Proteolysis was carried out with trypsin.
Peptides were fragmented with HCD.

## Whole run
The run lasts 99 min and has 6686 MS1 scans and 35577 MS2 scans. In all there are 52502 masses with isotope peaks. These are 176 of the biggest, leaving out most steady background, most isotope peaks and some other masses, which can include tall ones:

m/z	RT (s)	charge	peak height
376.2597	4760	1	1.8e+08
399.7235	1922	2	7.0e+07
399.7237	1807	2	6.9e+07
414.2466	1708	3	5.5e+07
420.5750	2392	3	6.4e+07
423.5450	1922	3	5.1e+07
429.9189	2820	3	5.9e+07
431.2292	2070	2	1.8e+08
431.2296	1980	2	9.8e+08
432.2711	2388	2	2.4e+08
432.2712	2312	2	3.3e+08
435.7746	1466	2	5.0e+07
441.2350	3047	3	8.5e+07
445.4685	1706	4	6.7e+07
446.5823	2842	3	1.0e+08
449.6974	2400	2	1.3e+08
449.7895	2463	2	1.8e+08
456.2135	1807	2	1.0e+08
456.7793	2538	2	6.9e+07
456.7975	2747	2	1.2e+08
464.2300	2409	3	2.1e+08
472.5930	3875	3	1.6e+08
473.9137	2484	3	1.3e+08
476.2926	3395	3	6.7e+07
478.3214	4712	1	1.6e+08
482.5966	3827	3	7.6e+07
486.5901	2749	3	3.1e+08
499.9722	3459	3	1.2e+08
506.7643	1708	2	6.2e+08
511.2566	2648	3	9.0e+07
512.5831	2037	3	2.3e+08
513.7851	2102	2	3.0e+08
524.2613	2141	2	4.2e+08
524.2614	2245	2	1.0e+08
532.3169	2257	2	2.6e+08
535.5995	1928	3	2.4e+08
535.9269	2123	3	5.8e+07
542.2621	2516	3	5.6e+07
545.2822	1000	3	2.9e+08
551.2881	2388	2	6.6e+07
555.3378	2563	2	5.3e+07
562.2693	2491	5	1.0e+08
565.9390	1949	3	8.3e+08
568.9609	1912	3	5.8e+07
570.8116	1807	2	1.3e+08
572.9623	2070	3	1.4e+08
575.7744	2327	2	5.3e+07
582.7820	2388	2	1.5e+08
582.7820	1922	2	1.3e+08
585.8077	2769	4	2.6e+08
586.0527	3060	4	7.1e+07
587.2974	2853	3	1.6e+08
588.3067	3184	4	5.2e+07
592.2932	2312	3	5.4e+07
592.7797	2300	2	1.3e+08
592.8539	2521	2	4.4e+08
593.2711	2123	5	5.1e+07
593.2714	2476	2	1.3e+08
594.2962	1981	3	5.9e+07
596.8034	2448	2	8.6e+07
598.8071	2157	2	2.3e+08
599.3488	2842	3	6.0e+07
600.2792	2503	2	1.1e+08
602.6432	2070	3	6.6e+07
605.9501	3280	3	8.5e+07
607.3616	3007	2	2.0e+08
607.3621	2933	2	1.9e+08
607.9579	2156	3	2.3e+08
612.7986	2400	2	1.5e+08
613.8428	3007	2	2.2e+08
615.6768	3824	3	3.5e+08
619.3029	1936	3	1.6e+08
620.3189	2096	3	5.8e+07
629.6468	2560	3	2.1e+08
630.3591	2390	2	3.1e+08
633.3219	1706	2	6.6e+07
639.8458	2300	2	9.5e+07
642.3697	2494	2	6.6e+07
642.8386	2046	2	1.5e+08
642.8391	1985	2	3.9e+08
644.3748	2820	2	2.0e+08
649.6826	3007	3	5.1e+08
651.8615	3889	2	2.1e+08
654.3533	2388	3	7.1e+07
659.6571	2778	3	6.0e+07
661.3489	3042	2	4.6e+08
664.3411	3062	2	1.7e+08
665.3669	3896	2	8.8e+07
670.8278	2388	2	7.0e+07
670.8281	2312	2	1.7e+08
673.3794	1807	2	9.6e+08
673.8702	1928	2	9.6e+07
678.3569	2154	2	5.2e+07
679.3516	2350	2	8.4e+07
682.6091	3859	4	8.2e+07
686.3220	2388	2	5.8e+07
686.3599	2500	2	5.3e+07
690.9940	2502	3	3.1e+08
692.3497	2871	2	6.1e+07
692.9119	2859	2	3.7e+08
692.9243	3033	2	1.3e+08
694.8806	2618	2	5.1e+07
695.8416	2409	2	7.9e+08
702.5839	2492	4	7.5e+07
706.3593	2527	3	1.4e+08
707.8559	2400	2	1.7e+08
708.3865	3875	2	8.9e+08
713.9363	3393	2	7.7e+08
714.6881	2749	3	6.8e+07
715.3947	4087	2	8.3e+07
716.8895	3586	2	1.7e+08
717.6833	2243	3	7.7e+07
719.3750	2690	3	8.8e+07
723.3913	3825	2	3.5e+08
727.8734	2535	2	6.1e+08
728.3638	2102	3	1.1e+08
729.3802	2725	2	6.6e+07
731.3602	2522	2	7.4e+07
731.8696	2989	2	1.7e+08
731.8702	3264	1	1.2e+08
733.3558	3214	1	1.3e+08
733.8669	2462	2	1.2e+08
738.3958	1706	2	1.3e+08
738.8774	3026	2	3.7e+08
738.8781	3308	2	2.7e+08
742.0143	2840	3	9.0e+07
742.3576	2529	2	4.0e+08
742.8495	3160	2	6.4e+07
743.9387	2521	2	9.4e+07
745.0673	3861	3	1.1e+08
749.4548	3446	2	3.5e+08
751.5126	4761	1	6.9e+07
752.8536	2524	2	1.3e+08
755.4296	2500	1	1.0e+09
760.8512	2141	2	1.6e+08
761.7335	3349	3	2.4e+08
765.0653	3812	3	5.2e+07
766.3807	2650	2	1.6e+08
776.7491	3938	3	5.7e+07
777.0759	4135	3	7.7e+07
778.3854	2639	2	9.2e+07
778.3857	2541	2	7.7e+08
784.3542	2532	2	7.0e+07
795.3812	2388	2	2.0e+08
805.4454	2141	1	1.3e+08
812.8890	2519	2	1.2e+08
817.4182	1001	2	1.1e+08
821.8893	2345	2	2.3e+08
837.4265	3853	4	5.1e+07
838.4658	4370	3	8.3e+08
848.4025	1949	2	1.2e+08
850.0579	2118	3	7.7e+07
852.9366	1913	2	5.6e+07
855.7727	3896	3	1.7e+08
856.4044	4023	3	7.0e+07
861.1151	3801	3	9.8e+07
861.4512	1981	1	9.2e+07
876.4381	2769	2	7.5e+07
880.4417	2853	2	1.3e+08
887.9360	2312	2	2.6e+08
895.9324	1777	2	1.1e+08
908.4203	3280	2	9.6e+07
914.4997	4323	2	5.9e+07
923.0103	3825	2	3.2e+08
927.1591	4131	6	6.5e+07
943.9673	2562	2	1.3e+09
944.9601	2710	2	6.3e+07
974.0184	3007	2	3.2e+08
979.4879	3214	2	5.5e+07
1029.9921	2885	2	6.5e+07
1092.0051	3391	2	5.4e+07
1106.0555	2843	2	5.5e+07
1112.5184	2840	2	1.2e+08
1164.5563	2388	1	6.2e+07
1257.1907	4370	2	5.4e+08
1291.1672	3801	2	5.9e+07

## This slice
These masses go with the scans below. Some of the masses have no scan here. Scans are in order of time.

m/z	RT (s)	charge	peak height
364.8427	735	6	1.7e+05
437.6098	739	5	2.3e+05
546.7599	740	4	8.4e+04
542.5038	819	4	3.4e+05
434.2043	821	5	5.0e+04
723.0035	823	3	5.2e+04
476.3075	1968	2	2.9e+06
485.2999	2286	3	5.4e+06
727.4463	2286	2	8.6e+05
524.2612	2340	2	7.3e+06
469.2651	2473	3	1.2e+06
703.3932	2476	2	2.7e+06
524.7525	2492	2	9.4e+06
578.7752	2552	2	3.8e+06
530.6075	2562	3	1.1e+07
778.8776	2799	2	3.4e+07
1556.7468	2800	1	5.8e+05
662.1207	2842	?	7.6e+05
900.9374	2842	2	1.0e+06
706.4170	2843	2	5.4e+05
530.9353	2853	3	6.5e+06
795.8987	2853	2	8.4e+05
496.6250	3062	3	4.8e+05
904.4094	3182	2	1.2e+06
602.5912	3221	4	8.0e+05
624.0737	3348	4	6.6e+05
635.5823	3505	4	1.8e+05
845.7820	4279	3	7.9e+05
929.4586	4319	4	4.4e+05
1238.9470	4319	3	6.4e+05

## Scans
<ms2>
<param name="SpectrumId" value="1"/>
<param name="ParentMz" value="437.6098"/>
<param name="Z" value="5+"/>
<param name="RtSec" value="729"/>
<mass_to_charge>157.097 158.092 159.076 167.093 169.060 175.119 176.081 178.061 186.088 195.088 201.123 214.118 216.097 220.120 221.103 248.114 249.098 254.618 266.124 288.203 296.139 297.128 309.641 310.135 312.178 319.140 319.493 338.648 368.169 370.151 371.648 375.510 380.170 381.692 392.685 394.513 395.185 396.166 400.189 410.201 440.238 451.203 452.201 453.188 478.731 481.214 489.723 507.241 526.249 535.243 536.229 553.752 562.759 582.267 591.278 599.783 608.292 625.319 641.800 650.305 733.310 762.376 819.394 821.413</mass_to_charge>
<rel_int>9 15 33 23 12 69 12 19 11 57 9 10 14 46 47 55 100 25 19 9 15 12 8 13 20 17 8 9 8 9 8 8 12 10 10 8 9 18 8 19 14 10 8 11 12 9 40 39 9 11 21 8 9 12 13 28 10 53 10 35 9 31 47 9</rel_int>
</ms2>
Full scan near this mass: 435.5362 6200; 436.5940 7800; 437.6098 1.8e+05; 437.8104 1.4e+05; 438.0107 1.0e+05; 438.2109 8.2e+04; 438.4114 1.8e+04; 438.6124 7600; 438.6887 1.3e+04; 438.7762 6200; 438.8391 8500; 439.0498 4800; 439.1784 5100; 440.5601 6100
Leading candidate: QHFGTTGGVTGQGHGHGQQHR (confidence 99%)
Peak labels: b2-NH3+ 249.098 | y1+ 175.119 | internal-GH 195.088 | b2-H2O+ 248.114 | y5+ 625.319 | y7+ 819.394 | y9++ 507.241 | y12++ 650.305 | internal-GT 159.076 | y6+ 762.376 | y11++ 599.783 | internal-GH-CO 167.093 | y2+ 312.178 | y7++ 410.201 | b2+ 266.124 | b3-NH3+ 396.166 | y1-NH3+ 158.092 | y3+ 440.238 | internal-TGG 216.097 | y18+++ 591.278 | b18+++ 582.267 | internal-GQGH 380.170 | y8++ 478.731 | internal-GQ 186.088 | b4-NH3+ 453.188 | y5-NH3+ 608.292 | y6++ 381.692 | internal-GGV 214.118 | y12-NH3++ 641.800 | internal-HGQQ 451.203 | internal-VT 201.123 | internal-GV 157.097 | y10-NH3++ 562.759 | b3-H2O+ 395.185 | y11+++ 400.189 | y8+++ 319.493 | b4-H2O+ 452.201

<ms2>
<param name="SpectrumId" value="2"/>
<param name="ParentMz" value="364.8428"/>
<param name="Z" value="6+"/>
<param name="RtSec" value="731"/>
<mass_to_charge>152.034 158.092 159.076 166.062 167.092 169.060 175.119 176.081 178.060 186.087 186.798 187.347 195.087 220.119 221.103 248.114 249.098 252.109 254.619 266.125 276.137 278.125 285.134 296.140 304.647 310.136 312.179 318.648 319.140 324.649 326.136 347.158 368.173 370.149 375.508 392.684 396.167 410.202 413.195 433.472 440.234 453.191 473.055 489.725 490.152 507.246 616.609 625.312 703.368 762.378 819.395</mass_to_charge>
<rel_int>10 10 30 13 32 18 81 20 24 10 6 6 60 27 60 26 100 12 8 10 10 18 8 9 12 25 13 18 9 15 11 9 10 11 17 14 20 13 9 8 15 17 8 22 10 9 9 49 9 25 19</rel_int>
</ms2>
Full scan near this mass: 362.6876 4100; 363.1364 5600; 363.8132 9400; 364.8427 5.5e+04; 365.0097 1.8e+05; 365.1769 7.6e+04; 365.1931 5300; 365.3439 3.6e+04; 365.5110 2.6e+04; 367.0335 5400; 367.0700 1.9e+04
The same neutral mass as scan 1, at another charge and at about the same time. Shared peaks include that scan's y1+, y2+, y3+, y5+, y6+, y7+, y7++ and y9++.
Leading candidate: QHFGTTGGVTGQGHGHGQQHR (confidence 90%)
Peak labels: b2-NH3+ 249.098 | y1+ 175.119 | internal-GH 195.087 | y5+ 625.312 | internal-GH-CO 167.092 | internal-GT 159.076 | b2-H2O+ 248.114 | y6+ 762.378 | b3-NH3+ 396.167 | y7+ 819.395 | b4-NH3+ 453.191 | y3+ 440.234 | y7++ 410.202 | y2+ 312.179 | y5-NH3++ 304.647 | internal-GHG 252.109 | b2+ 266.125 | internal-GQ 186.087 | y4-NH3++ 276.137 | y1-NH3+ 158.092 | y9++ 507.246 | b3+ 413.195 | internal-HF 285.134

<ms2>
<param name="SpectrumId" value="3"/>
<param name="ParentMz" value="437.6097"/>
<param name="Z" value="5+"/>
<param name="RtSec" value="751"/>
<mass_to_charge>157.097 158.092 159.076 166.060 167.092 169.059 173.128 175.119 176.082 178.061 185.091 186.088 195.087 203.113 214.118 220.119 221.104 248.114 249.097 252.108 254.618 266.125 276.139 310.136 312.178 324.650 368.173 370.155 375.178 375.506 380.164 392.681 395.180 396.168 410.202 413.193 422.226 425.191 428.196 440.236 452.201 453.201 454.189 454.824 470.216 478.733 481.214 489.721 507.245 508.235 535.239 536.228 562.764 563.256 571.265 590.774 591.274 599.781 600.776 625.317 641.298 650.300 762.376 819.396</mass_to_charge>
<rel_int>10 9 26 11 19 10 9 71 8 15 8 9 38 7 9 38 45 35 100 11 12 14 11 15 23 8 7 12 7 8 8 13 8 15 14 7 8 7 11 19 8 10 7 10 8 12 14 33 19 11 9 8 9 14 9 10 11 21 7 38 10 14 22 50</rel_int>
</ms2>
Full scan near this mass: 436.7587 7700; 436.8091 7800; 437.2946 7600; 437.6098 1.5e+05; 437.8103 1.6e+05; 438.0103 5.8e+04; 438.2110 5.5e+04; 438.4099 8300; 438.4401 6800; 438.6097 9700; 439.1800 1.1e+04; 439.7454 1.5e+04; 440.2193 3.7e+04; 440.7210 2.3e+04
Same precursor as scan 1 and at about the same time. Shared peaks include scan 1's y5+, y6+, y7+, y7++, y8++, y9++, y11++ and y12++.
Leading candidate: QHFGTTGGVTGQGHGHGQQHR (confidence 99%)
Peak labels: b2-NH3+ 249.097 | y1+ 175.119 | y7+ 819.396 | internal-GH 195.087 | y5+ 625.317 | b2-H2O+ 248.114 | internal-GT 159.076 | y2+ 312.178 | y6+ 762.376 | y11++ 599.781 | y9++ 507.245 | internal-GH-CO 167.092 | y3+ 440.236 | b3-NH3+ 396.168 | y7++ 410.202 | y12++ 650.300 | b2+ 266.125 | y8++ 478.733 | y4-NH3++ 276.139 | internal-GHG 252.108 | internal-GV 157.097 | y12-H2O++ 641.298 | y10-NH3++ 562.764 | y1-NH3+ 158.092 | internal-GGV 214.118 | internal-GQ 186.088 | b5+ 571.265 | y3-H2O+ 422.226 | b4+ 470.216 | b3-H2O+ 395.180 | b4-H2O+ 452.201 | b3+ 413.193

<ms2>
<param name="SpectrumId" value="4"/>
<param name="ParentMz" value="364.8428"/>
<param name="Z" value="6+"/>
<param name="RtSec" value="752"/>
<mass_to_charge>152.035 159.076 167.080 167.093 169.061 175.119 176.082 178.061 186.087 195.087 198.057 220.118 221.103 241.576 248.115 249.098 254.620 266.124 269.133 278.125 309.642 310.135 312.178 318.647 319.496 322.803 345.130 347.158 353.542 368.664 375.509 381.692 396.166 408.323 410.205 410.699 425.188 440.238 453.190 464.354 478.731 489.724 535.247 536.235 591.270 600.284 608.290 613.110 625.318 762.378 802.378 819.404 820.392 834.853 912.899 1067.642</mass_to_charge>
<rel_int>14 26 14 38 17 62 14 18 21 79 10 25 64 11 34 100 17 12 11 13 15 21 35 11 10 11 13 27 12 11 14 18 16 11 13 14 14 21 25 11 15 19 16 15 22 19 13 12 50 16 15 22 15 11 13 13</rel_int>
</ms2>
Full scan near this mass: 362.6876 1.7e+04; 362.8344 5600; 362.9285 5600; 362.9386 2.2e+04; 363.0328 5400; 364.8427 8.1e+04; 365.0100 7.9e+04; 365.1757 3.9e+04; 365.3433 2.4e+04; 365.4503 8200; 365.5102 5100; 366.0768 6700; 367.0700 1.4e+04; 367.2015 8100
The same precursor as scan 2 and at about the same time. Recurring here: scan 2's b2+, y1+, y2+, y3+, y5+, y6+, y7+ and y7++.
Leading candidate: QHFGTTGGVTGQGHGHGQQHR (confidence 90%)
Peak labels: b2-NH3+ 249.098 | internal-GH 195.087 | y1+ 175.119 | y5+ 625.318 | internal-GH-CO 167.093 | y2+ 312.178 | b2-H2O+ 248.115 | internal-GT 159.076 | b4-NH3+ 453.190 | y11-NH3++ 591.270 | y7+ 819.404 | y3+ 440.238 | internal-GQ 186.087 | y6++ 381.692 | y6+ 762.378 | b3-NH3+ 396.166 | y7-NH3+ 802.378 | y8++ 478.731 | y5-NH3+ 608.290 | y7++ 410.205 | b2+ 266.124 | y8+++ 319.496

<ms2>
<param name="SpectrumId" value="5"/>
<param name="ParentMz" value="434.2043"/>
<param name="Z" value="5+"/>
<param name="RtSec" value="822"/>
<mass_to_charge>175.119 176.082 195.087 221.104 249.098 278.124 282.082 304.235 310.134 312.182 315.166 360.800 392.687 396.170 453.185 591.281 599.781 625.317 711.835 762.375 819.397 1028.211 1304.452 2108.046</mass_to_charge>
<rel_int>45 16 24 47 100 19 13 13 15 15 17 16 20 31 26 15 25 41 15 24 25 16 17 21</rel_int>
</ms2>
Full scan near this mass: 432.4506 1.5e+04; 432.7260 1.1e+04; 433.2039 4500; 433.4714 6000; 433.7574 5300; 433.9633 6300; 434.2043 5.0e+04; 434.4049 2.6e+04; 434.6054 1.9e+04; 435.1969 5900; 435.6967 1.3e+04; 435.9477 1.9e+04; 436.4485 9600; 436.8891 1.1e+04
Relative to scan 3, this peptide measures about 17.03 Da lighter. Recurring here: scan 3's y1+, y2+, y5+, y6+, y7+ and y11++. Moved by the same mass: that scan's b2+ to 249.098, b3+ to 396.170, b4+ to 453.185.
Leading candidate: [Gln->pyro-Glu]-QHFGTTGGVTGQGHGHGQQHR (confidence 90%)
Peak labels: b2+ 249.098 | a2+ 221.104 | y1+ 175.119 | y5+ 625.317 | b3+ 396.170 | b4+ 453.185 | y7+ 819.397 | y11++ 599.781 | y6+ 762.375 | internal-GH 195.087 | internal-TGGV 315.166 | y2+ 312.182 | y18+++ 591.281

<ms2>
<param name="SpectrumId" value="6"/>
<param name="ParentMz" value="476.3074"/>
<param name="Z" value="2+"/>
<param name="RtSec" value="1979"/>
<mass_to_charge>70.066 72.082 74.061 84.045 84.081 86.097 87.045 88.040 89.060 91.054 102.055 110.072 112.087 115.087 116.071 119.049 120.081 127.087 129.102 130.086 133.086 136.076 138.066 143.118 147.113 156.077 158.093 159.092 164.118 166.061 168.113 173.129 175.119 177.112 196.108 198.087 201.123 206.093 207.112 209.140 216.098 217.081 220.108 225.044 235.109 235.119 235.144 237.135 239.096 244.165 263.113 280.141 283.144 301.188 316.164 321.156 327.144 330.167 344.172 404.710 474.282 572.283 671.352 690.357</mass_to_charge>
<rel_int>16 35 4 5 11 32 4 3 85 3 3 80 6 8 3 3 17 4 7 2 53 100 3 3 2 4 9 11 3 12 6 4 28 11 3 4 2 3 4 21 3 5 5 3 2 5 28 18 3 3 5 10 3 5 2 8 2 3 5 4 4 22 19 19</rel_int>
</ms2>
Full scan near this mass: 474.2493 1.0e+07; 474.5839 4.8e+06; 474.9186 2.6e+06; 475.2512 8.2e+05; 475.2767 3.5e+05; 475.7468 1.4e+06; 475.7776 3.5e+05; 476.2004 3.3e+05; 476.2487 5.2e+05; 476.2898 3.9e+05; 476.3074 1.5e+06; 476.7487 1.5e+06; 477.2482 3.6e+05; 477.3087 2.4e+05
Leading candidate: KATIILHR (confidence 30%); KATLLIHR (confidence 30%)
The I/L forms fit the peaks equally well.
Peak labels, taking the likeliest candidate: imm. H 110.072 | imm. L/I 86.097 | y1+ 175.119 | imm. K-NH3 84.081 | y1-NH3+ 158.093 | imm. R-NH3 112.087 | b3+ 301.188 | imm. T 74.061

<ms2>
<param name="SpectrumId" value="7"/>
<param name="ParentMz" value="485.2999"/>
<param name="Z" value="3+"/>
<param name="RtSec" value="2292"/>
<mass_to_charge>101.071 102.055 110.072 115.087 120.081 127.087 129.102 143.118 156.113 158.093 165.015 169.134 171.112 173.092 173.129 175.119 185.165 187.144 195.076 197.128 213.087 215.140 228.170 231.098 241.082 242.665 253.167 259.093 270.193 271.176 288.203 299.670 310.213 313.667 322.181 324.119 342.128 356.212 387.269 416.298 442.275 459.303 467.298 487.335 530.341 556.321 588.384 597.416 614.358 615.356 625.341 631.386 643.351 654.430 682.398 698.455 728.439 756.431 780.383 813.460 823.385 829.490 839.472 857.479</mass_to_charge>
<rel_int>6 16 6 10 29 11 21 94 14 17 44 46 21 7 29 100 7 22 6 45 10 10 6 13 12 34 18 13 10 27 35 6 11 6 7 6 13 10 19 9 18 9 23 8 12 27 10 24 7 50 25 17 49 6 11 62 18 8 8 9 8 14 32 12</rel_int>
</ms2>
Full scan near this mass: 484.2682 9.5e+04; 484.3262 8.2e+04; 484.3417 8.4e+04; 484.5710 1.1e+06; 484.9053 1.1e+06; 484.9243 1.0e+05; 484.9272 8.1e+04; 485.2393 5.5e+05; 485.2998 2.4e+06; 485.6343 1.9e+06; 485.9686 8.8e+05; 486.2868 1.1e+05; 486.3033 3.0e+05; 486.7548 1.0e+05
Leading candidate: IRTANSLTLPVLR (confidence 99%)
Peak labels: y1+ 175.119 | y6+ 698.455 | a6+ 615.356 | b6+ 643.351 | internal-PV-CO 169.134 | internal-PV 197.128 | y2+ 288.203 | y4++ 242.665 | b8-H2O+ 839.472 | y2-NH3+ 271.176 | b5+ 556.321 | b6-H2O+ 625.341 | y5+ 597.416 | y4-NH3+ 467.298 | internal-LT-CO 187.144 | y3+ 387.269 | a7+ 728.439 | b4+ 442.275 | b2-NH3+ 253.167 | y1-NH3+ 158.093 | b12-H2O++ 631.386 | a8+ 829.490 | b8+ 857.479 | b2-NH3++ 127.087 | internal-LPV 310.213 | internal-LT 215.140 | b2+ 270.193 | b7+ 756.431 | internal-TA 173.092 | b6++ 322.181 | b6-NH3++ 313.667

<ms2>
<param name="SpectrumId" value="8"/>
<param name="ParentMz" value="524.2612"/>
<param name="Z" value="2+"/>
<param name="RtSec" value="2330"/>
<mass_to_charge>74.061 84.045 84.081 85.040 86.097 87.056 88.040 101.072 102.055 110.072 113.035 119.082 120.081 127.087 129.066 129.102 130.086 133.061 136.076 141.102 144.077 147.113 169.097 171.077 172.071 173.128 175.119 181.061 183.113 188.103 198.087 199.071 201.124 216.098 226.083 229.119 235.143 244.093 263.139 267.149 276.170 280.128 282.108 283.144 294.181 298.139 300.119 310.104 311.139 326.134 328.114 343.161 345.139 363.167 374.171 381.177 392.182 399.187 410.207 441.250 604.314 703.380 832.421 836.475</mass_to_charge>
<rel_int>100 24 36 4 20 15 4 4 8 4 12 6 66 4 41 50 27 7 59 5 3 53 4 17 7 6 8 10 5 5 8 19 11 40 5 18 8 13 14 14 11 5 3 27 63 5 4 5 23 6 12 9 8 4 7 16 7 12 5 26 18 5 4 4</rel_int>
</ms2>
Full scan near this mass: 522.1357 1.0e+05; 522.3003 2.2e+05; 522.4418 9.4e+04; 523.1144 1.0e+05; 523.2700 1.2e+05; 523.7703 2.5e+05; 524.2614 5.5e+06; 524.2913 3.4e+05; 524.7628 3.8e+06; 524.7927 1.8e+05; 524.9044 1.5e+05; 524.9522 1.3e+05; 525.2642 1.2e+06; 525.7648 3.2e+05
Leading candidate: TNEVYFFK (confidence 99%)
Peak labels: a1+ 74.061 | imm. F 120.081 | y2+ 294.181 | imm. Y 136.076 | y1+ 147.113 | y1-H2O+ 129.102 | b2+ 216.098 | imm. K-NH3 84.081 | internal-YF-CO 283.144 | y1-NH3+ 130.086 | y3+ 441.250 | imm. E-H2O 84.045 | internal-YF 311.139 | b2-NH3+ 199.071 | internal-EV 229.119 | y4+ 604.314 | imm. N 87.056 | internal-VY 263.139 | internal-NE 244.093 | b3-NH3+ 328.114 | internal-EV-CO 201.124 | y2-H2O+ 276.170 | internal-NEV 343.161 | imm. E 102.055 | b3+ 345.139 | internal-VY-CO 235.143 | b2-H2O+ 198.087 | internal-EVY-H2O 374.171 | internal-EVY 392.182 | a2+ 188.103 | y5+ 703.380 | internal-NE-H2O 226.083 | internal-VYF 410.207 | y6+ 832.421

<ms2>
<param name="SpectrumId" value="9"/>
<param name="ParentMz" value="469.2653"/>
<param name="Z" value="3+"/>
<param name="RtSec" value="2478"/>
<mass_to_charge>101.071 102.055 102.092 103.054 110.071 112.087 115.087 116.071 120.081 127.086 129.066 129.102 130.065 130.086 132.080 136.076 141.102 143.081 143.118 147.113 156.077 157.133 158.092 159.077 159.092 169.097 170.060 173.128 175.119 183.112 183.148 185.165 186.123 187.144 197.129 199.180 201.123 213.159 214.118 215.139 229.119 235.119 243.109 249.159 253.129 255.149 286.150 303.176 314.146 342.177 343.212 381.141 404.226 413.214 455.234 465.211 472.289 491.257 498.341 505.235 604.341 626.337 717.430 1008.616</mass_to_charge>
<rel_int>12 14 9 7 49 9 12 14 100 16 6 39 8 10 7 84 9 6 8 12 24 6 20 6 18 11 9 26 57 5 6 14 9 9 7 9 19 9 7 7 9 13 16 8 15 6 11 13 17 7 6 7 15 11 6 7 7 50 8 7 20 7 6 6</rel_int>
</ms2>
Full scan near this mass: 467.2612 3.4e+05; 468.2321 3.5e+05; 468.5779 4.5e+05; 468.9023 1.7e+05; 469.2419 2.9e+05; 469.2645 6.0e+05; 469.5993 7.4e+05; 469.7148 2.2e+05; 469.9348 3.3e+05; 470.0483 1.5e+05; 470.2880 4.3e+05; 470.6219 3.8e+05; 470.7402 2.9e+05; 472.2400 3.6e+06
Leading candidate: VNQAIYLISTGAR (confidence 99%)
Peak labels: imm. Y 136.076 | y1+ 175.119 | y5+ 491.257 | y1-NH3+ 158.092 | y6+ 604.341 | internal-NQA 314.146 | y4+ 404.226 | y3+ 303.176 | imm. Q 101.071 | y3-NH3+ 286.150 | b4+ 413.214 | imm. R-NH3 112.087 | a2+ 186.123 | b2+ 214.118 | b3+ 342.177 | y7+ 717.430

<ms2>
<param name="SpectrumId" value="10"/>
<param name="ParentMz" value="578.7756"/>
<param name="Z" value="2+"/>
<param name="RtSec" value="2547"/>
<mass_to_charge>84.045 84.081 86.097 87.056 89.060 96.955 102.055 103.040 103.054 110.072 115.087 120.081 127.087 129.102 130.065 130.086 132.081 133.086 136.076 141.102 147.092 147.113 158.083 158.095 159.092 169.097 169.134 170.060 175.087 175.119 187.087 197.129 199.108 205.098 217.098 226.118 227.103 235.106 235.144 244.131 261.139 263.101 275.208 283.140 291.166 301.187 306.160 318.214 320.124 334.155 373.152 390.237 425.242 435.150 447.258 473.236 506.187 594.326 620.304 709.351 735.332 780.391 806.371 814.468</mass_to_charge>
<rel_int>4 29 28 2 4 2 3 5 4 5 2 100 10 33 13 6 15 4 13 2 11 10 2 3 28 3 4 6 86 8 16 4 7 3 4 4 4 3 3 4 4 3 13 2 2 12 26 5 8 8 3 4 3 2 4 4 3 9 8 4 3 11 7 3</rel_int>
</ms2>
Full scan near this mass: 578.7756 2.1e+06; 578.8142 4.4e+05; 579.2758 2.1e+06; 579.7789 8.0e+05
Leading candidate: no reliable match

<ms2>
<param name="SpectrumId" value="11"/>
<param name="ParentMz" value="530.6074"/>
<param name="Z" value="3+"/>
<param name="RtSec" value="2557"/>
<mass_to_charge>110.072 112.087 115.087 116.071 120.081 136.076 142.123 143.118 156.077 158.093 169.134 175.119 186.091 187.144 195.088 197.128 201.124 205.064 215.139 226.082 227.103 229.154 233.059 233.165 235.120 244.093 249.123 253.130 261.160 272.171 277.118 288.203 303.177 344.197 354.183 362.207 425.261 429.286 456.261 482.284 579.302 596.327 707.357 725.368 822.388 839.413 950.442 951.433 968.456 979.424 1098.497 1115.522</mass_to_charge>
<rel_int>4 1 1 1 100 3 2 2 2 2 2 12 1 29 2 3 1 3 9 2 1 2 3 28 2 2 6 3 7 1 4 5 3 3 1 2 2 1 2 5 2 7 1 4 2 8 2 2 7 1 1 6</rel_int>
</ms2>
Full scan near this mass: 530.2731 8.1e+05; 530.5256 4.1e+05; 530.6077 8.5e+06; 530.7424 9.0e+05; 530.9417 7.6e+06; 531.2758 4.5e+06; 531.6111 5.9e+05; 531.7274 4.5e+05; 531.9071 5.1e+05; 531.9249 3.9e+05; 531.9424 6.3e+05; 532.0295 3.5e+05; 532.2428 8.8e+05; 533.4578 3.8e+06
Leading candidate: FLTLFENENGHIR (confidence 99%)
Peak labels: imm. F 120.081 | internal-LT-CO 187.144 | a2+ 233.165 | y1+ 175.119 | internal-LT 215.139 | y7+ 839.413 | y5+ 596.327 | y8+ 968.456 | b2+ 261.160 | internal-FE-CO 249.123 | y9+ 1115.522 | y2+ 288.203 | y4+ 482.284 | imm. H 110.072 | internal-FE 277.118 | y6+ 725.368 | b3-H2O+ 344.197 | internal-LT-H2O 197.128 | y8-NH3+ 951.433 | y7-NH3+ 822.388 | y3+ 425.261 | internal-EN 244.093 | y1-NH3+ 158.093 | internal-EN-H2O 226.082 | b3+ 362.207 | y8-H2O+ 950.442 | y5-NH3+ 579.302 | internal-GH 195.088 | y9-NH3+ 1098.497 | y6-H2O+ 707.357 | imm. R-NH3 112.087 | y6-H2O++ 354.183

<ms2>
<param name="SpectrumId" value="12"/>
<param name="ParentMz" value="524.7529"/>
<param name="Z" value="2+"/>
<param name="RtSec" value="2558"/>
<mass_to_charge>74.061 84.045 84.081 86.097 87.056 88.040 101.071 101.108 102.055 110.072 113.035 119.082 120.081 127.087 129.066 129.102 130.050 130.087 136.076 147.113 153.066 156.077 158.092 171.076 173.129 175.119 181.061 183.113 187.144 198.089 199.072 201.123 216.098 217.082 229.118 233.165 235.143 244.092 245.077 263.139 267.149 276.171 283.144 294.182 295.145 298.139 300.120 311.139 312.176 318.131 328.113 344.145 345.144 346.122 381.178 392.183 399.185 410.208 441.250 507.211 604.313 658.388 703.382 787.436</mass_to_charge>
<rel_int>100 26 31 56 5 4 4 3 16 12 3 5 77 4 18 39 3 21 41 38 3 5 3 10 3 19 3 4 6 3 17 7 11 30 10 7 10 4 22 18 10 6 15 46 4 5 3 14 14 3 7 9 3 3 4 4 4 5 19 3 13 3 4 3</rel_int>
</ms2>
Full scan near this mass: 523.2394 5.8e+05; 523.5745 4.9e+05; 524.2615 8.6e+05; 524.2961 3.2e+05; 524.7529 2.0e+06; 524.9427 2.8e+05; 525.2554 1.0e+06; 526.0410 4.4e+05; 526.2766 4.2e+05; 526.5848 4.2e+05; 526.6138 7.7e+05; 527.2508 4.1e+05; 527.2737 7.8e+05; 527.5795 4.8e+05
Compared with scan 8, the neutral mass is about 0.98 Da heavier. Recurring here: that scan's y1+, y2+, y3+, y4+ and y5+. Moved by the same mass: scan 8's b2+ to 217.082, b3+ to 346.122.
Leading candidate: TN[Deamidated]EVYFFK (confidence 98%)
Peak labels: a1+ 74.061 | imm. F 120.081 | y2+ 294.182 | imm. Y 136.076 | y1-H2O+ 129.102 | y1+ 147.113 | imm. K-NH3 84.081 | b2+ 217.082 | imm. E-H2O 84.045 | internal-N[Deamidated]E 245.077 | y1-NH3+ 130.087 | y3+ 441.250 | internal-VY 263.139 | b2-H2O+ 199.072 | imm. E 102.055 | internal-YF-CO 283.144 | internal-YF 311.139 | y4+ 604.313 | internal-EV 229.118 | internal-FF-CO 267.149 | internal-VY-CO 235.143 | internal-N[Deamidated]EV 344.145 | internal-EV-CO 201.123 | b3-H2O+ 328.113 | y2-H2O+ 276.171 | internal-VYF 410.208 | y5+ 703.382 | internal-EVY 392.183 | internal-FF 295.145 | internal-N[Deamidated]EVY 507.211 | b3+ 346.122 | a3+ 318.131 | imm. K 101.108

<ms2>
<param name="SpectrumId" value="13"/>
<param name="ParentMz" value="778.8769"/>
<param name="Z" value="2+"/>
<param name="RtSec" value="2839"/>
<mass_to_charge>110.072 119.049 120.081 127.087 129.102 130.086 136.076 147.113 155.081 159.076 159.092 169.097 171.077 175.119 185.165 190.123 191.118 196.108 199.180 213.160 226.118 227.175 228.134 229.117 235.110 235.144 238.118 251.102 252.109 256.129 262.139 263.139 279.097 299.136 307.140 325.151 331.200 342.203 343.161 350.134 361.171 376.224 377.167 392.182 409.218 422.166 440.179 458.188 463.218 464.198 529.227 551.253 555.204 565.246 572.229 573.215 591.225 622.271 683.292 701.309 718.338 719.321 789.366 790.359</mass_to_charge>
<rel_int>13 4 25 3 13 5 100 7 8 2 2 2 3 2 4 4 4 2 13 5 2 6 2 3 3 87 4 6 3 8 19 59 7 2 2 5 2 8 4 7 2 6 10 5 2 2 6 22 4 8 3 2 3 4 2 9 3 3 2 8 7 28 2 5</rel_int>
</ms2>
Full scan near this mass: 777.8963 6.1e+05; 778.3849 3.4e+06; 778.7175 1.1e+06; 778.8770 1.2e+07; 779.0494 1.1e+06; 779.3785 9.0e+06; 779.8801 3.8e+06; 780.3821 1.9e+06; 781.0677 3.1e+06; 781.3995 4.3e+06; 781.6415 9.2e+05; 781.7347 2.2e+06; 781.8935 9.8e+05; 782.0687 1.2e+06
Leading candidate: YVLLDYAPGTSN[Deamidated]DK (confidence 99%)
Peak labels: imm. Y 136.076 | a2+ 235.144 | b2+ 263.139 | y7+ 719.321 | internal-PGTSN[Deamidated] 458.188 | y2+ 262.139 | y1-H2O+ 129.102 | internal-LL-CO 199.180 | y3+ 377.167 | internal-PGTSN[Deamidated]D 573.215 | y4+ 464.198 | internal-PG 155.081 | internal-LLD 342.203 | internal-PGT 256.129 | y7-H2O+ 701.309 | internal-DYA 350.134 | y1+ 147.113 | internal-DY 279.097 | internal-DY-CO 251.102 | internal-LL 227.175 | b3+ 376.224 | y1-NH3+ 130.086 | y8+ 790.359 | internal-LDY 392.182 | internal-VL 213.160 | internal-PGTS 343.161 | internal-LDYA 463.218 | internal-PGT-H2O 238.118 | y5+ 565.246 | internal-VL-CO 185.165 | internal-LD 229.117 | y6+ 622.271 | internal-PG-CO 127.087 | internal-YA 235.110 | internal-APG 226.118 | internal-AP 169.097 | internal-GT 159.076

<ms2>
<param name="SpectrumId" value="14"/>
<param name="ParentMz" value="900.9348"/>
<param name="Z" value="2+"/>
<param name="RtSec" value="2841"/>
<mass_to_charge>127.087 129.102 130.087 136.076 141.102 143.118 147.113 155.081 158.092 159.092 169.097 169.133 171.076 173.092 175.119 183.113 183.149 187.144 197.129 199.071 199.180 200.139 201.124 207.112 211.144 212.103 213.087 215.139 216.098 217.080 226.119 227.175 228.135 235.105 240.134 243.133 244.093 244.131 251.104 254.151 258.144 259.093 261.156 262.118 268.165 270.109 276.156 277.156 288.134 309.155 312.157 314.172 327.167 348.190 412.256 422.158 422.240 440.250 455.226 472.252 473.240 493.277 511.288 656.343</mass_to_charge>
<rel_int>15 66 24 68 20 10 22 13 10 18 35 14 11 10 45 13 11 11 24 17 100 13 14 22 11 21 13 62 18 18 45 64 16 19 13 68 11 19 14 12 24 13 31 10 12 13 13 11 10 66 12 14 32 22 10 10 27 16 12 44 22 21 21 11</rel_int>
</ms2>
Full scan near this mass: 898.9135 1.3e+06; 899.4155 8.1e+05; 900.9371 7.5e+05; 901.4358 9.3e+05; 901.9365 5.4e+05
Leading candidate: no confident match

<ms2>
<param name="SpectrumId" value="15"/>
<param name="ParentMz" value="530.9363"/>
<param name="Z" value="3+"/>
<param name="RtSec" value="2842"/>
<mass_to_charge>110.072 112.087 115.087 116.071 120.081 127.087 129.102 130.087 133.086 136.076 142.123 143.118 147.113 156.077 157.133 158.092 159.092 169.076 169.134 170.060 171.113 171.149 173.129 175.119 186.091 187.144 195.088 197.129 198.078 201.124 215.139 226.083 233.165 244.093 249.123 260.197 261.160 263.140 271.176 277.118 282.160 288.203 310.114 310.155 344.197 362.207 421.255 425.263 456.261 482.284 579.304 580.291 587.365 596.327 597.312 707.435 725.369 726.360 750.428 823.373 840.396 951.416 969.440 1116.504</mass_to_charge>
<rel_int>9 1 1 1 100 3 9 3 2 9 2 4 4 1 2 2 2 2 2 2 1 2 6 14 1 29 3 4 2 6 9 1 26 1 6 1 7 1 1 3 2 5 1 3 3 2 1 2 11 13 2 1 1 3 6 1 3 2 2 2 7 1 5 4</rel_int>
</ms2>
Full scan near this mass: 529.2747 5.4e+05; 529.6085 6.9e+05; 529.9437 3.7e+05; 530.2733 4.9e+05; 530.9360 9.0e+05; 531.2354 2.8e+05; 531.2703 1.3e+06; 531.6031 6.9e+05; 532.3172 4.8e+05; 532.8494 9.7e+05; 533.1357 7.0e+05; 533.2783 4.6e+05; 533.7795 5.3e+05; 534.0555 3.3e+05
Relative to scan 11, the neutral mass is about 0.99 Da heavier. Shared peaks include that scan's b2+, b3+, y1+, y2+, y3+ and y4+. Shifted by that mass: that scan's y5+ to 597.312, y6+ to 726.360, y7+ to 840.396, y8+ to 969.440, y9+ to 1116.504.
Leading candidate: FLTLFENEN[Deamidated]GHIR (confidence 90%); FLTLFEN[Deamidated]ENGHIR (confidence 5%)
Too few site-determining ions to place the modification firmly.
Peak labels, taking the likeliest candidate: imm. F 120.081 | internal-LT-CO 187.144 | a2+ 233.165 | y1+ 175.119 | y4+ 482.284 | internal-LT 215.139 | imm. H 110.072 | b2+ 261.160 | y7+ 840.396 | internal-FE-CO 249.123 | y5+ 597.312 | y2+ 288.203 | y8+ 969.440 | internal-LT-H2O 197.129 | y9+ 1116.504 | internal-FE 277.118 | b3-H2O+ 344.197 | internal-GH 195.088 | y6+ 726.360 | y3+ 425.263 | y1-NH3+ 158.092 | b3+ 362.207 | y7-NH3+ 823.373 | y2-NH3+ 271.176 | internal-EN-H2O 226.083 | imm. R-NH3 112.087 | internal-N[Deamidated]GH 310.114 | internal-EN 244.093

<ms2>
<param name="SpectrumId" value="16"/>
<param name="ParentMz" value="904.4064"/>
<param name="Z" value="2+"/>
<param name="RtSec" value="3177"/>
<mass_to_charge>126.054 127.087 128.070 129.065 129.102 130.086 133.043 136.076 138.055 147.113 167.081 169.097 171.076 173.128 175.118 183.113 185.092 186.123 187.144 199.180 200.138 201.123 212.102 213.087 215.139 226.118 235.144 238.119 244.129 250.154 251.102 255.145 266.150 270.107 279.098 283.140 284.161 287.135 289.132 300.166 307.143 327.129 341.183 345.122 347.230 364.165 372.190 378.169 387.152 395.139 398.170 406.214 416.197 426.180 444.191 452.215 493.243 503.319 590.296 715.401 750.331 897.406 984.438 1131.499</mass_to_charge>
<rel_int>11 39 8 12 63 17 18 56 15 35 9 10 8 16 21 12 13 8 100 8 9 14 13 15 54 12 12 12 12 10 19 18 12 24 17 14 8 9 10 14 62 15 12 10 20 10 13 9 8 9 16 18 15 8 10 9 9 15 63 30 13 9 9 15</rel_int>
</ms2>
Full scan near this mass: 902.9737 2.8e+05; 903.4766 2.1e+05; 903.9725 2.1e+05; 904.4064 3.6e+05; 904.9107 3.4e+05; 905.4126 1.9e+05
Leading candidate: AGK[Carbamyl]DYVFSFC[Carbamidomethyl]PSVC[Carbamidomethyl]K (confidence 75%); [Carbamyl]-AGKDYVFSFC[Carbamidomethyl]PSVC[Carbamidomethyl]K (confidence 10%)
Too few site-determining ions to place the modification firmly.
Peak labels, taking the likeliest candidate: y5+ 590.296 | y1-H2O+ 129.102 | y2+ 307.143 | imm. Y 136.076 | y1+ 147.113 | y3+ 406.214 | imm. C(cam) 133.043 | y1-NH3+ 130.086 | b4-NH3+ 398.170 | y9+ 1131.499 | b3+ 300.166 | b3-NH3+ 283.140 | y6+ 750.331 | b2+ 129.065 | internal-PSV-H2O 266.150 | internal-C[Carbamidomethyl]PSV 444.191 | internal-C[Carbamidomethyl]PS 345.122 | y2-H2O+ 289.132 | y4+ 493.243 | internal-DYV 378.169 | y8+ 984.438 | internal-SFC[Carbamidomethyl] 395.139 | y7+ 897.406 | internal-PSV 284.161

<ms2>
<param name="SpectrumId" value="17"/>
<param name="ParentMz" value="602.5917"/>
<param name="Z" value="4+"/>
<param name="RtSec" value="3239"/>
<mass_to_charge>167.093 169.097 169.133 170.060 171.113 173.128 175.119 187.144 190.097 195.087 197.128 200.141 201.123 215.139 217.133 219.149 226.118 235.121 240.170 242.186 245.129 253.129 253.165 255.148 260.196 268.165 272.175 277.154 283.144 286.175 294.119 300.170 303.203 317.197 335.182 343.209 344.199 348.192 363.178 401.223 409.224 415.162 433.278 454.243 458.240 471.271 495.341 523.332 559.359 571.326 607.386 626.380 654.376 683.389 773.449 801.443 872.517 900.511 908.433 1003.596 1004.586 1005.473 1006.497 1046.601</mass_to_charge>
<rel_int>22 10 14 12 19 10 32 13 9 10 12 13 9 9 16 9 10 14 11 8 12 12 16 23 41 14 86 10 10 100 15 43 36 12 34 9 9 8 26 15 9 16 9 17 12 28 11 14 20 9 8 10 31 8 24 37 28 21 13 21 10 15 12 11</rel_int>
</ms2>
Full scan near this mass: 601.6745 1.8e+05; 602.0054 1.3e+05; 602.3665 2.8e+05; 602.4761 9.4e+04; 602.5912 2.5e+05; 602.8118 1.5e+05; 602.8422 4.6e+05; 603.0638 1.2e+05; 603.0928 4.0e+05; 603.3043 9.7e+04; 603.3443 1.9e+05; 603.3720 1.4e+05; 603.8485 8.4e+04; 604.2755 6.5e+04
Leading candidate: unknown

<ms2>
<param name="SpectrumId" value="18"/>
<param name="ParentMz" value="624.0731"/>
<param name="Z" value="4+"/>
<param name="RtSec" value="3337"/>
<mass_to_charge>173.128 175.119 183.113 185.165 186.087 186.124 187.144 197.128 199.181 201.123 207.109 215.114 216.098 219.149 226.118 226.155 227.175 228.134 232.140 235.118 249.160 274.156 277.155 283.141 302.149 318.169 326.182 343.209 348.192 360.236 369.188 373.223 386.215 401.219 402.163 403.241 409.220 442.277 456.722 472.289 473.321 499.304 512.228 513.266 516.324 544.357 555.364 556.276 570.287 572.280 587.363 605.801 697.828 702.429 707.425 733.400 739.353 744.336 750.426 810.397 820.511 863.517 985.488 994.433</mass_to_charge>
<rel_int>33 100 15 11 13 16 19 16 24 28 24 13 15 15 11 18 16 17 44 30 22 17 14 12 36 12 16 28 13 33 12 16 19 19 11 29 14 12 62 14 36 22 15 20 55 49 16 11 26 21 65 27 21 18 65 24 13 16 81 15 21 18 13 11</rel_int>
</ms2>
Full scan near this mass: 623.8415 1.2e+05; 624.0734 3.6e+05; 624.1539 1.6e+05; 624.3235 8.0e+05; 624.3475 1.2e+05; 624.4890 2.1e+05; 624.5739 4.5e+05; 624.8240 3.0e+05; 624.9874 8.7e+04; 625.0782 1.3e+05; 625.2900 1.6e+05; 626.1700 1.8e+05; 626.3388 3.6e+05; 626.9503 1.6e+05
Leading candidate: NAMFVPHYNLN[Deamidated]ANSVLYALKGR (confidence 30%); NAMFVPHYN[Deamidated]LNANSVLYALKGR (confidence 25%); NAMFVPHYNLNAN[Deamidated]SVLYALKGR (confidence 20%); N[Deamidated]AMFVPHYNLNANSVLYALKGR (confidence 10%)
Peak labels, taking the likeliest candidate: y1+ 175.119 | y6+ 707.425 | y5+ 544.357 | y2+ 232.140 | y4+ 473.321 | y3+ 360.236 | y3-NH3+ 343.209 | y7+ 820.511 | b13++ 744.336 | internal-PHYN 512.228 | b2+ 186.087 | internal-LYA 348.192 | y2-NH3+ 215.114

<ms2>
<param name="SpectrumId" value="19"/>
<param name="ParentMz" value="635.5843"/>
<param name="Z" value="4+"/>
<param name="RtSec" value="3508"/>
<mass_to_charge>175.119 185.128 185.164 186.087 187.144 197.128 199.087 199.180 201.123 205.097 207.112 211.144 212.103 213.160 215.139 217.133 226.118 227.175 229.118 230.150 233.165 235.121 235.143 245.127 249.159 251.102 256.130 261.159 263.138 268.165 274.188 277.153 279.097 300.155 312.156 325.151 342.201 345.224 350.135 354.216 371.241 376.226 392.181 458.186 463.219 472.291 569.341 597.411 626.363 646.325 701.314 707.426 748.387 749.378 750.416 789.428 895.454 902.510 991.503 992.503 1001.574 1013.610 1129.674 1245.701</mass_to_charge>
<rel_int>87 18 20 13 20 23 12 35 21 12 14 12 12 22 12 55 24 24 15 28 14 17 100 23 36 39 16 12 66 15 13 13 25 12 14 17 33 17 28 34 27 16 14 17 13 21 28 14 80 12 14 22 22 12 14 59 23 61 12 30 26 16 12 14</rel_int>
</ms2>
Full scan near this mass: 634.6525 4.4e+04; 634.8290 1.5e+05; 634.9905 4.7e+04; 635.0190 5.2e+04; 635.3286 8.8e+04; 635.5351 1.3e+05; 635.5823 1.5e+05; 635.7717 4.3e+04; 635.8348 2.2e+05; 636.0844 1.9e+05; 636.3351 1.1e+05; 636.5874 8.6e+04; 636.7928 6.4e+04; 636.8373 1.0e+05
Leading candidate: YVLLDYAPGTSN[Deamidated]DKVLYGPTPVR (confidence 45%); YVLLDYAPGTSNDKVLYGPTPVR as its M+1 isotope (confidence 40%)
The extra dalton could be deamidation or an isotope peak.
Peak labels, taking the likeliest candidate: a2+ 235.143 | y1+ 175.119 | y6+ 626.363 | b2+ 263.138 | y8+ 902.510 | y7+ 789.428 | internal-DY-CO 251.102 | internal-LY-CO 249.159 | internal-LL-CO 199.180 | y3-NH3+ 354.216 | internal-LLD 342.201 | b9+ 992.503 | y5+ 569.341 | internal-DYA 350.135 | y3+ 371.241 | y9+ 1001.574 | internal-DY 279.097 | internal-LL 227.175 | internal-APG 226.118 | b2-H2O+ 245.127 | internal-PV 197.128 | internal-VL 213.160 | internal-LD-CO 201.123 | y4+ 472.291 | internal-VL-CO 185.164 | internal-PGTSN[Deamidated] 458.186 | internal-PGT 256.130 | b3+ 376.226 | internal-LD 229.118 | internal-LDY 392.181 | internal-LDYA 463.219 | y2+ 274.188 | internal-LY 277.153 | b6-H2O+ 749.378 | y10+ 1129.674

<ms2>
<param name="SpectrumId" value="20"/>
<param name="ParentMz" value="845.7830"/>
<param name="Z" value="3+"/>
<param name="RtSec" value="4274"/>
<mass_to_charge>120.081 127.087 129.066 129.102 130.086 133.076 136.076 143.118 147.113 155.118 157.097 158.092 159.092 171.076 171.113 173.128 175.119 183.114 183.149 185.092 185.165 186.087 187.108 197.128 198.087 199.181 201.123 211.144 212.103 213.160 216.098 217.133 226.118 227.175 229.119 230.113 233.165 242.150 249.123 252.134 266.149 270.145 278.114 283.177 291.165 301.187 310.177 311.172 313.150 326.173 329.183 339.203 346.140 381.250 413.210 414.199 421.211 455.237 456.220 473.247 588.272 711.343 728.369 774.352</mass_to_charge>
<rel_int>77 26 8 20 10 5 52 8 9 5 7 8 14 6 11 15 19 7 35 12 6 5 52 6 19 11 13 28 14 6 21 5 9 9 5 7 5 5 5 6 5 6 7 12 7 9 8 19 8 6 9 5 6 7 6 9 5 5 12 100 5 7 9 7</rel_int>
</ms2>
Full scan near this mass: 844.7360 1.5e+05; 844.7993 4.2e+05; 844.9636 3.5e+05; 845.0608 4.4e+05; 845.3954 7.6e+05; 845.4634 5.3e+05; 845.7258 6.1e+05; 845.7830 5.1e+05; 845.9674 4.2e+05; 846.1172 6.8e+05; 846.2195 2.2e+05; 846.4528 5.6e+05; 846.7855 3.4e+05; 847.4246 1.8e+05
Leading candidate: GASLVPLLGIDVWEHAYYLQYK (confidence 60%)
Peak labels: imm. Y 136.076 | b3+ 216.098 | y1-H2O+ 129.102 | b4-H2O+ 311.172 | b3-H2O+ 198.087 | imm. W 159.092 | y1-NH3+ 130.086 | a4+ 301.187 | b4+ 329.183 | y1+ 147.113 | y2+ 310.177 | b2+ 129.066 | internal-PLLG 381.250 | y3-NH3+ 421.211

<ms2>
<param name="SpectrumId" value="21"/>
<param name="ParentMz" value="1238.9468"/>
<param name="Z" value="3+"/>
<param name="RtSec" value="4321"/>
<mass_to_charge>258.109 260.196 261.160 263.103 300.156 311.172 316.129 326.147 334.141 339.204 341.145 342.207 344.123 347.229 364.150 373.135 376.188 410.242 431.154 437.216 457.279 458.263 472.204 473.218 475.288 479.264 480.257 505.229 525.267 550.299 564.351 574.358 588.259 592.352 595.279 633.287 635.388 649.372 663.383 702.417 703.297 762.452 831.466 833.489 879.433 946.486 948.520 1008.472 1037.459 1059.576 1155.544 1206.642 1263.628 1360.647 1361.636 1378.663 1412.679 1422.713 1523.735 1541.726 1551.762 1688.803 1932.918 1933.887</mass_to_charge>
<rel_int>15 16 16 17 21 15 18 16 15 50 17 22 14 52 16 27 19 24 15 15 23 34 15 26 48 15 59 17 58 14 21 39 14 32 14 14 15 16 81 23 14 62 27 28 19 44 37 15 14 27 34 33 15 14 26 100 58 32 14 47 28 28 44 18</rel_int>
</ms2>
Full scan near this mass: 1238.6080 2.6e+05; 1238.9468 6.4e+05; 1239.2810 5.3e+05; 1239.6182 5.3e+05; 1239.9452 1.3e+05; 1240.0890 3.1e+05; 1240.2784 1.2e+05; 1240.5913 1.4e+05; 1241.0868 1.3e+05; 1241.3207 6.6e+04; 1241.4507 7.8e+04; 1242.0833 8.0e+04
Leading candidate: LLDLHAVADSNNDPQLADFIESEFLDEQVQSIK as its M+1 isotope (confidence 65%); LLN[Deamidated]LHAVADSNNDPQLADFIESEFLDEQVQSIK as its M+1 isotope (confidence 25%)
Peak labels, taking the likeliest candidate: b13+ 1378.663 | b6+ 663.383 | b7+ 762.452 | internal-PQLAD 525.267 | y3+ 347.229 | internal-PQL 339.204 | y4+ 475.288 | y8+ 946.486 | y5+ 574.358 | b9+ 948.520 | y4-NH3+ 458.263 | y10+ 1206.642 | b5+ 592.352 | y12+ 1422.713 | b8+ 833.489 | y13+ 1551.762 | y7+ 831.466 | internal-DEQ 373.135 | y9+ 1059.576 | b13-NH3+ 1361.636 | internal-PQLA 410.242 | y4-H2O+ 457.279 | y6+ 702.417 | b3+ 342.207 | internal-LAD 300.156 | a5+ 564.351 | internal-DFI 376.188 | internal-SNN 316.129 | internal-DF 263.103 | internal-DPQ 341.145 | internal-DFIE 505.229 | internal-SEF 364.150 | y2+ 260.196 | internal-FI 261.160 | internal-EQ 258.109 | b12+ 1263.628 | internal-DSNN 431.154 | internal-LDLH 479.264 | internal-ADF 334.141 | internal-DLHA 437.216 | internal-DEQV 472.204 | a6+ 635.388 | internal-NND 344.123 | b13-H2O+ 1360.647

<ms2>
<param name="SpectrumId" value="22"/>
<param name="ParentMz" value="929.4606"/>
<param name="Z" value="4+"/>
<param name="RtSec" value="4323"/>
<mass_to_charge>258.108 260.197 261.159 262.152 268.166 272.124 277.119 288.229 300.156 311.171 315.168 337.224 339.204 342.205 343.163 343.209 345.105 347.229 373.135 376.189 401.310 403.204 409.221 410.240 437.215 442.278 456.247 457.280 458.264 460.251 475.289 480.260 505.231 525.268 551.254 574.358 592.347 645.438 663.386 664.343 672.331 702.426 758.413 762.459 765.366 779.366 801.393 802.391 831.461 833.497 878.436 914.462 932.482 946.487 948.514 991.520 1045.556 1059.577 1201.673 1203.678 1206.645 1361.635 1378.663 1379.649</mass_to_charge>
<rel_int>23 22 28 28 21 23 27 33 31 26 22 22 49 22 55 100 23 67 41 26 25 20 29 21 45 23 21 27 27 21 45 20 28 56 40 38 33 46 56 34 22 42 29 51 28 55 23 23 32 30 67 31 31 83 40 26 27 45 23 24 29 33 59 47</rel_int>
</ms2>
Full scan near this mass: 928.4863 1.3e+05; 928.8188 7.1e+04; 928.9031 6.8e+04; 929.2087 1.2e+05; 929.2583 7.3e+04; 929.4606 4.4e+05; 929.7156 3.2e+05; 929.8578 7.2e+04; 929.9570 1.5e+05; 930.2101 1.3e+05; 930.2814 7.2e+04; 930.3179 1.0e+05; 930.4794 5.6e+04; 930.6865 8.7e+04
Leading candidate: LLDLHAVADSNNDPQLADFIESEFLDEQVQSIK as its M+1 isotope (confidence 65%); LLN[Deamidated]LHAVADSNNDPQLADFIESEFLDEQVQSIK as its M+1 isotope (confidence 25%)
Peak labels, taking the likeliest candidate: y8+ 946.487 | y3+ 347.229 | b13+ 1378.663 | b6+ 663.386 | internal-PQLAD 525.268 | b7+ 762.459 | internal-PQL 339.204 | y4+ 475.289 | y9+ 1059.577 | internal-DLHA 437.215 | y6+ 702.426 | internal-DEQ 373.135 | b9+ 948.514 | y5+ 574.358 | b5+ 592.347 | b13-NH3+ 1361.635 | y7+ 831.461 | internal-LAD 300.156 | b8+ 833.497 | y10+ 1206.645 | internal-DFIE 505.231 | y4-NH3+ 458.264 | y4-H2O+ 457.280 | internal-DFI 376.189 | b15++ 802.391 | b3+ 342.205 | y2+ 260.197 | internal-VQS 315.168 | internal-PQLA 410.240

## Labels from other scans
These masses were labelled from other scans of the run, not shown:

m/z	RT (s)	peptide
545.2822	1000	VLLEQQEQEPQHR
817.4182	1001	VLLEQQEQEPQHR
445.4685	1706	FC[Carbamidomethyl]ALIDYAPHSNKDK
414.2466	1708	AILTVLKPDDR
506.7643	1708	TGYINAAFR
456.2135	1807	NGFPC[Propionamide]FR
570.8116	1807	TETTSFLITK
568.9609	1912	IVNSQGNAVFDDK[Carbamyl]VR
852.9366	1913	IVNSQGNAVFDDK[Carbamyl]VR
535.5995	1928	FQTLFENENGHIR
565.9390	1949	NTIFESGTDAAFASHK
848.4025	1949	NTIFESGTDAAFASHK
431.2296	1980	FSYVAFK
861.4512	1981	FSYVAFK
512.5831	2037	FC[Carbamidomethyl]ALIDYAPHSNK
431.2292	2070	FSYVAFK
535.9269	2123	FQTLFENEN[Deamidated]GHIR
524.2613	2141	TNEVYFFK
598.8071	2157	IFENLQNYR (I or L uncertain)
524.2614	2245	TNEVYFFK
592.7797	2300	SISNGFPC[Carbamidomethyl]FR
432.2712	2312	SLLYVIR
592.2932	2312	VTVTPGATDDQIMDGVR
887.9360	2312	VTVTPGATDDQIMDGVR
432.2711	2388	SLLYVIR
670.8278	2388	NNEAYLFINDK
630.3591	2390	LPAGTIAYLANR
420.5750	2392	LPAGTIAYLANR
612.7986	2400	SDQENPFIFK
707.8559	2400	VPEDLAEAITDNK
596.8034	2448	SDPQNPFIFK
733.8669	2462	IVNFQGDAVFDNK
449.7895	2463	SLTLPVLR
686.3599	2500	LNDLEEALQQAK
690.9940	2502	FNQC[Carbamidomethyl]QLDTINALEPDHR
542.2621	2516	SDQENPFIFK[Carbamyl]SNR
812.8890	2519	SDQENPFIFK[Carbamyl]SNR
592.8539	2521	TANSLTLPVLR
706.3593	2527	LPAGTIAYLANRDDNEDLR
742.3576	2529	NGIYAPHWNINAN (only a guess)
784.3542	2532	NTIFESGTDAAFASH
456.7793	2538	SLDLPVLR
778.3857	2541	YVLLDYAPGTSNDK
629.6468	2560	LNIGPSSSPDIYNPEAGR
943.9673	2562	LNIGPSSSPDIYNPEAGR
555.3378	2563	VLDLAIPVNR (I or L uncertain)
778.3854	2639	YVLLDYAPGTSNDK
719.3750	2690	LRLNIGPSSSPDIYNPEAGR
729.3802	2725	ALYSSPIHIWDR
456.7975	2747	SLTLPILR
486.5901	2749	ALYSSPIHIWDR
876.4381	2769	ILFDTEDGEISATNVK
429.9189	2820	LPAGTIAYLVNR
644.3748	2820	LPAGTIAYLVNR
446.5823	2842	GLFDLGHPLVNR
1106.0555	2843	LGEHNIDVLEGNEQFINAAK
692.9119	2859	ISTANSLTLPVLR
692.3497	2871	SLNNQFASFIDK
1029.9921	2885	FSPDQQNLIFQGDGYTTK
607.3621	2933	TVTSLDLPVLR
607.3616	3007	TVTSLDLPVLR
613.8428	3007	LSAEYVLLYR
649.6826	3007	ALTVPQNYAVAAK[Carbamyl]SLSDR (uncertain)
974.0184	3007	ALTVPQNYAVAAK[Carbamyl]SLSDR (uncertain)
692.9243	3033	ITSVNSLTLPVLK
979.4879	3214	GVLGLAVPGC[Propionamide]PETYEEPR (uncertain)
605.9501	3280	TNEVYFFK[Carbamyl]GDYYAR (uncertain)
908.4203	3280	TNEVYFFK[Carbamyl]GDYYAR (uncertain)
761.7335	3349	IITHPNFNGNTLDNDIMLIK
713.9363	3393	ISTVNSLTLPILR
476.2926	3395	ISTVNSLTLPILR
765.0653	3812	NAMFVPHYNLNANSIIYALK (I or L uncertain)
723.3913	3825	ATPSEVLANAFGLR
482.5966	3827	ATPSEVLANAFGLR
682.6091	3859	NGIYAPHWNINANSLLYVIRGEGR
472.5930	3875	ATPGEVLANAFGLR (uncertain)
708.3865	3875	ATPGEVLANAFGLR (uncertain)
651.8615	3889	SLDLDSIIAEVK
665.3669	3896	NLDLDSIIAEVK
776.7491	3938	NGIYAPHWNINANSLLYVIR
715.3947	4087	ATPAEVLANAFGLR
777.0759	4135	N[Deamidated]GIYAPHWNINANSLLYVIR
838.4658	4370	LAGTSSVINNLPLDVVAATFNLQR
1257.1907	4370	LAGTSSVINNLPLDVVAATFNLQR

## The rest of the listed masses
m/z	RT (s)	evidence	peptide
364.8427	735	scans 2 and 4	QHFGTTGGVTGQGHGHGQQHR
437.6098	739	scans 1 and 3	QHFGTTGGVTGQGHGHGQQHR
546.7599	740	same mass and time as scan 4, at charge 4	QHFGTTGGVTGQGHGHGQQHR
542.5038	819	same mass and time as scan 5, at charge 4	[Gln->pyro-Glu]-QHFGTTGGVTGQGHGHGQQHR
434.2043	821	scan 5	[Gln->pyro-Glu]-QHFGTTGGVTGQGHGHGQQHR
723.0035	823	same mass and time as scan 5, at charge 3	[Gln->pyro-Glu]-QHFGTTGGVTGQGHGHGQQHR
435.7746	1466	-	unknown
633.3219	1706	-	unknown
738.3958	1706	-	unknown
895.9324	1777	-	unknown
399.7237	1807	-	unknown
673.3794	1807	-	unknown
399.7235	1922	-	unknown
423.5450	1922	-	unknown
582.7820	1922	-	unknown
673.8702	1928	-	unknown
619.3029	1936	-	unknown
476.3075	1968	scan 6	KATIILHR (only a guess)
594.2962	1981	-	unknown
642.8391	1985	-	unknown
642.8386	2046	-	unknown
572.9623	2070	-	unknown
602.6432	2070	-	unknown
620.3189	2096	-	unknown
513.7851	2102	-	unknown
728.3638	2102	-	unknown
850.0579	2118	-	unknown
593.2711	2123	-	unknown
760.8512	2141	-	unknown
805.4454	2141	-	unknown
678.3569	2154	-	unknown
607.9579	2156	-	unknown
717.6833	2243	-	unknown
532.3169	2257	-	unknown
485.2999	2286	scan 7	IRTANSLTLPVLR
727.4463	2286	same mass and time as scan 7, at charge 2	IRTANSLTLPVLR
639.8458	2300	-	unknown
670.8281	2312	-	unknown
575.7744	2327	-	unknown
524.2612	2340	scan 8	TNEVYFFK
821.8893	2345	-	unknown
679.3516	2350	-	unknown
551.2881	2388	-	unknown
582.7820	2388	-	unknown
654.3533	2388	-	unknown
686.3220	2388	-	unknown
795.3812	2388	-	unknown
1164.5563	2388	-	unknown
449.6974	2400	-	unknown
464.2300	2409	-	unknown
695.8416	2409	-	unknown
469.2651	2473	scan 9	VNQAIYLISTGAR
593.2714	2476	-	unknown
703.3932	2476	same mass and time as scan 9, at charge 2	VNQAIYLISTGAR
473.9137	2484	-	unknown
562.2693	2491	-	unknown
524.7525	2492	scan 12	TN[Deamidated]EVYFFK
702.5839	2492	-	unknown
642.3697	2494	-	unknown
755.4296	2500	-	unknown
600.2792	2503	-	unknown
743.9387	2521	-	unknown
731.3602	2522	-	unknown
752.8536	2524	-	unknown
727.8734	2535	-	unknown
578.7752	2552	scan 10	unknown
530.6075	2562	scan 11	FLTLFENENGHIR
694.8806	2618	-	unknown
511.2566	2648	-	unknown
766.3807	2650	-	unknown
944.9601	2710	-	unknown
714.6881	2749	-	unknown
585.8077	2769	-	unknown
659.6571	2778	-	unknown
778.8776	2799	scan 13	YVLLDYAPGTSN[Deamidated]DK
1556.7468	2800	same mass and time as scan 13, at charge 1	YVLLDYAPGTSN[Deamidated]DK
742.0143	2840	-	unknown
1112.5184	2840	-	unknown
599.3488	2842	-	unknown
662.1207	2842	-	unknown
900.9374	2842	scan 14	unknown
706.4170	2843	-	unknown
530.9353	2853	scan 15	FLTLFENEN[Deamidated]GHIR (site uncertain)
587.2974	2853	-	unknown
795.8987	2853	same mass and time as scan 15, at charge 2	FLTLFENEN[Deamidated]GHIR (site uncertain)
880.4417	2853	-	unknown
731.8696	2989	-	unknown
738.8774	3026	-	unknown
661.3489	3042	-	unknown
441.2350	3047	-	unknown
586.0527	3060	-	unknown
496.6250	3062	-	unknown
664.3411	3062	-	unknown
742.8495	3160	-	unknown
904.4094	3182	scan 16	AGK[Carbamyl]DYVFSFC[Carbamidomethyl]PSVC[Carbamidomethyl]K (site uncertain)
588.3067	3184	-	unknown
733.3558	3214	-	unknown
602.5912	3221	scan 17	unknown
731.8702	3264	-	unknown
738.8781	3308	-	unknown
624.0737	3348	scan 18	NAMFVPHYNLN[Deamidated]ANSVLYALKGR (uncertain)
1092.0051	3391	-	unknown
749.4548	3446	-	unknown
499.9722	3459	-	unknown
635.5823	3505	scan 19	YVLLDYAPGTSN[Deamidated]DKVLYGPTPVR (uncertain)
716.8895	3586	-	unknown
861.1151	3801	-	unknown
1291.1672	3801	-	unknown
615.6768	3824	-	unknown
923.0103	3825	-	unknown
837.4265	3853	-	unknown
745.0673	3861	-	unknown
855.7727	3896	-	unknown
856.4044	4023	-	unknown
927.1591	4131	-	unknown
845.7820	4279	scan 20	GASLVPLLGIDVWEHAYYLQYK (uncertain)
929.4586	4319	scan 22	LLDLHAVADSNNDPQLADFIESEFLDEQVQSIK as its M+1 isotope (uncertain)
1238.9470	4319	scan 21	LLDLHAVADSNNDPQLADFIESEFLDEQVQSIK as its M+1 isotope (uncertain)
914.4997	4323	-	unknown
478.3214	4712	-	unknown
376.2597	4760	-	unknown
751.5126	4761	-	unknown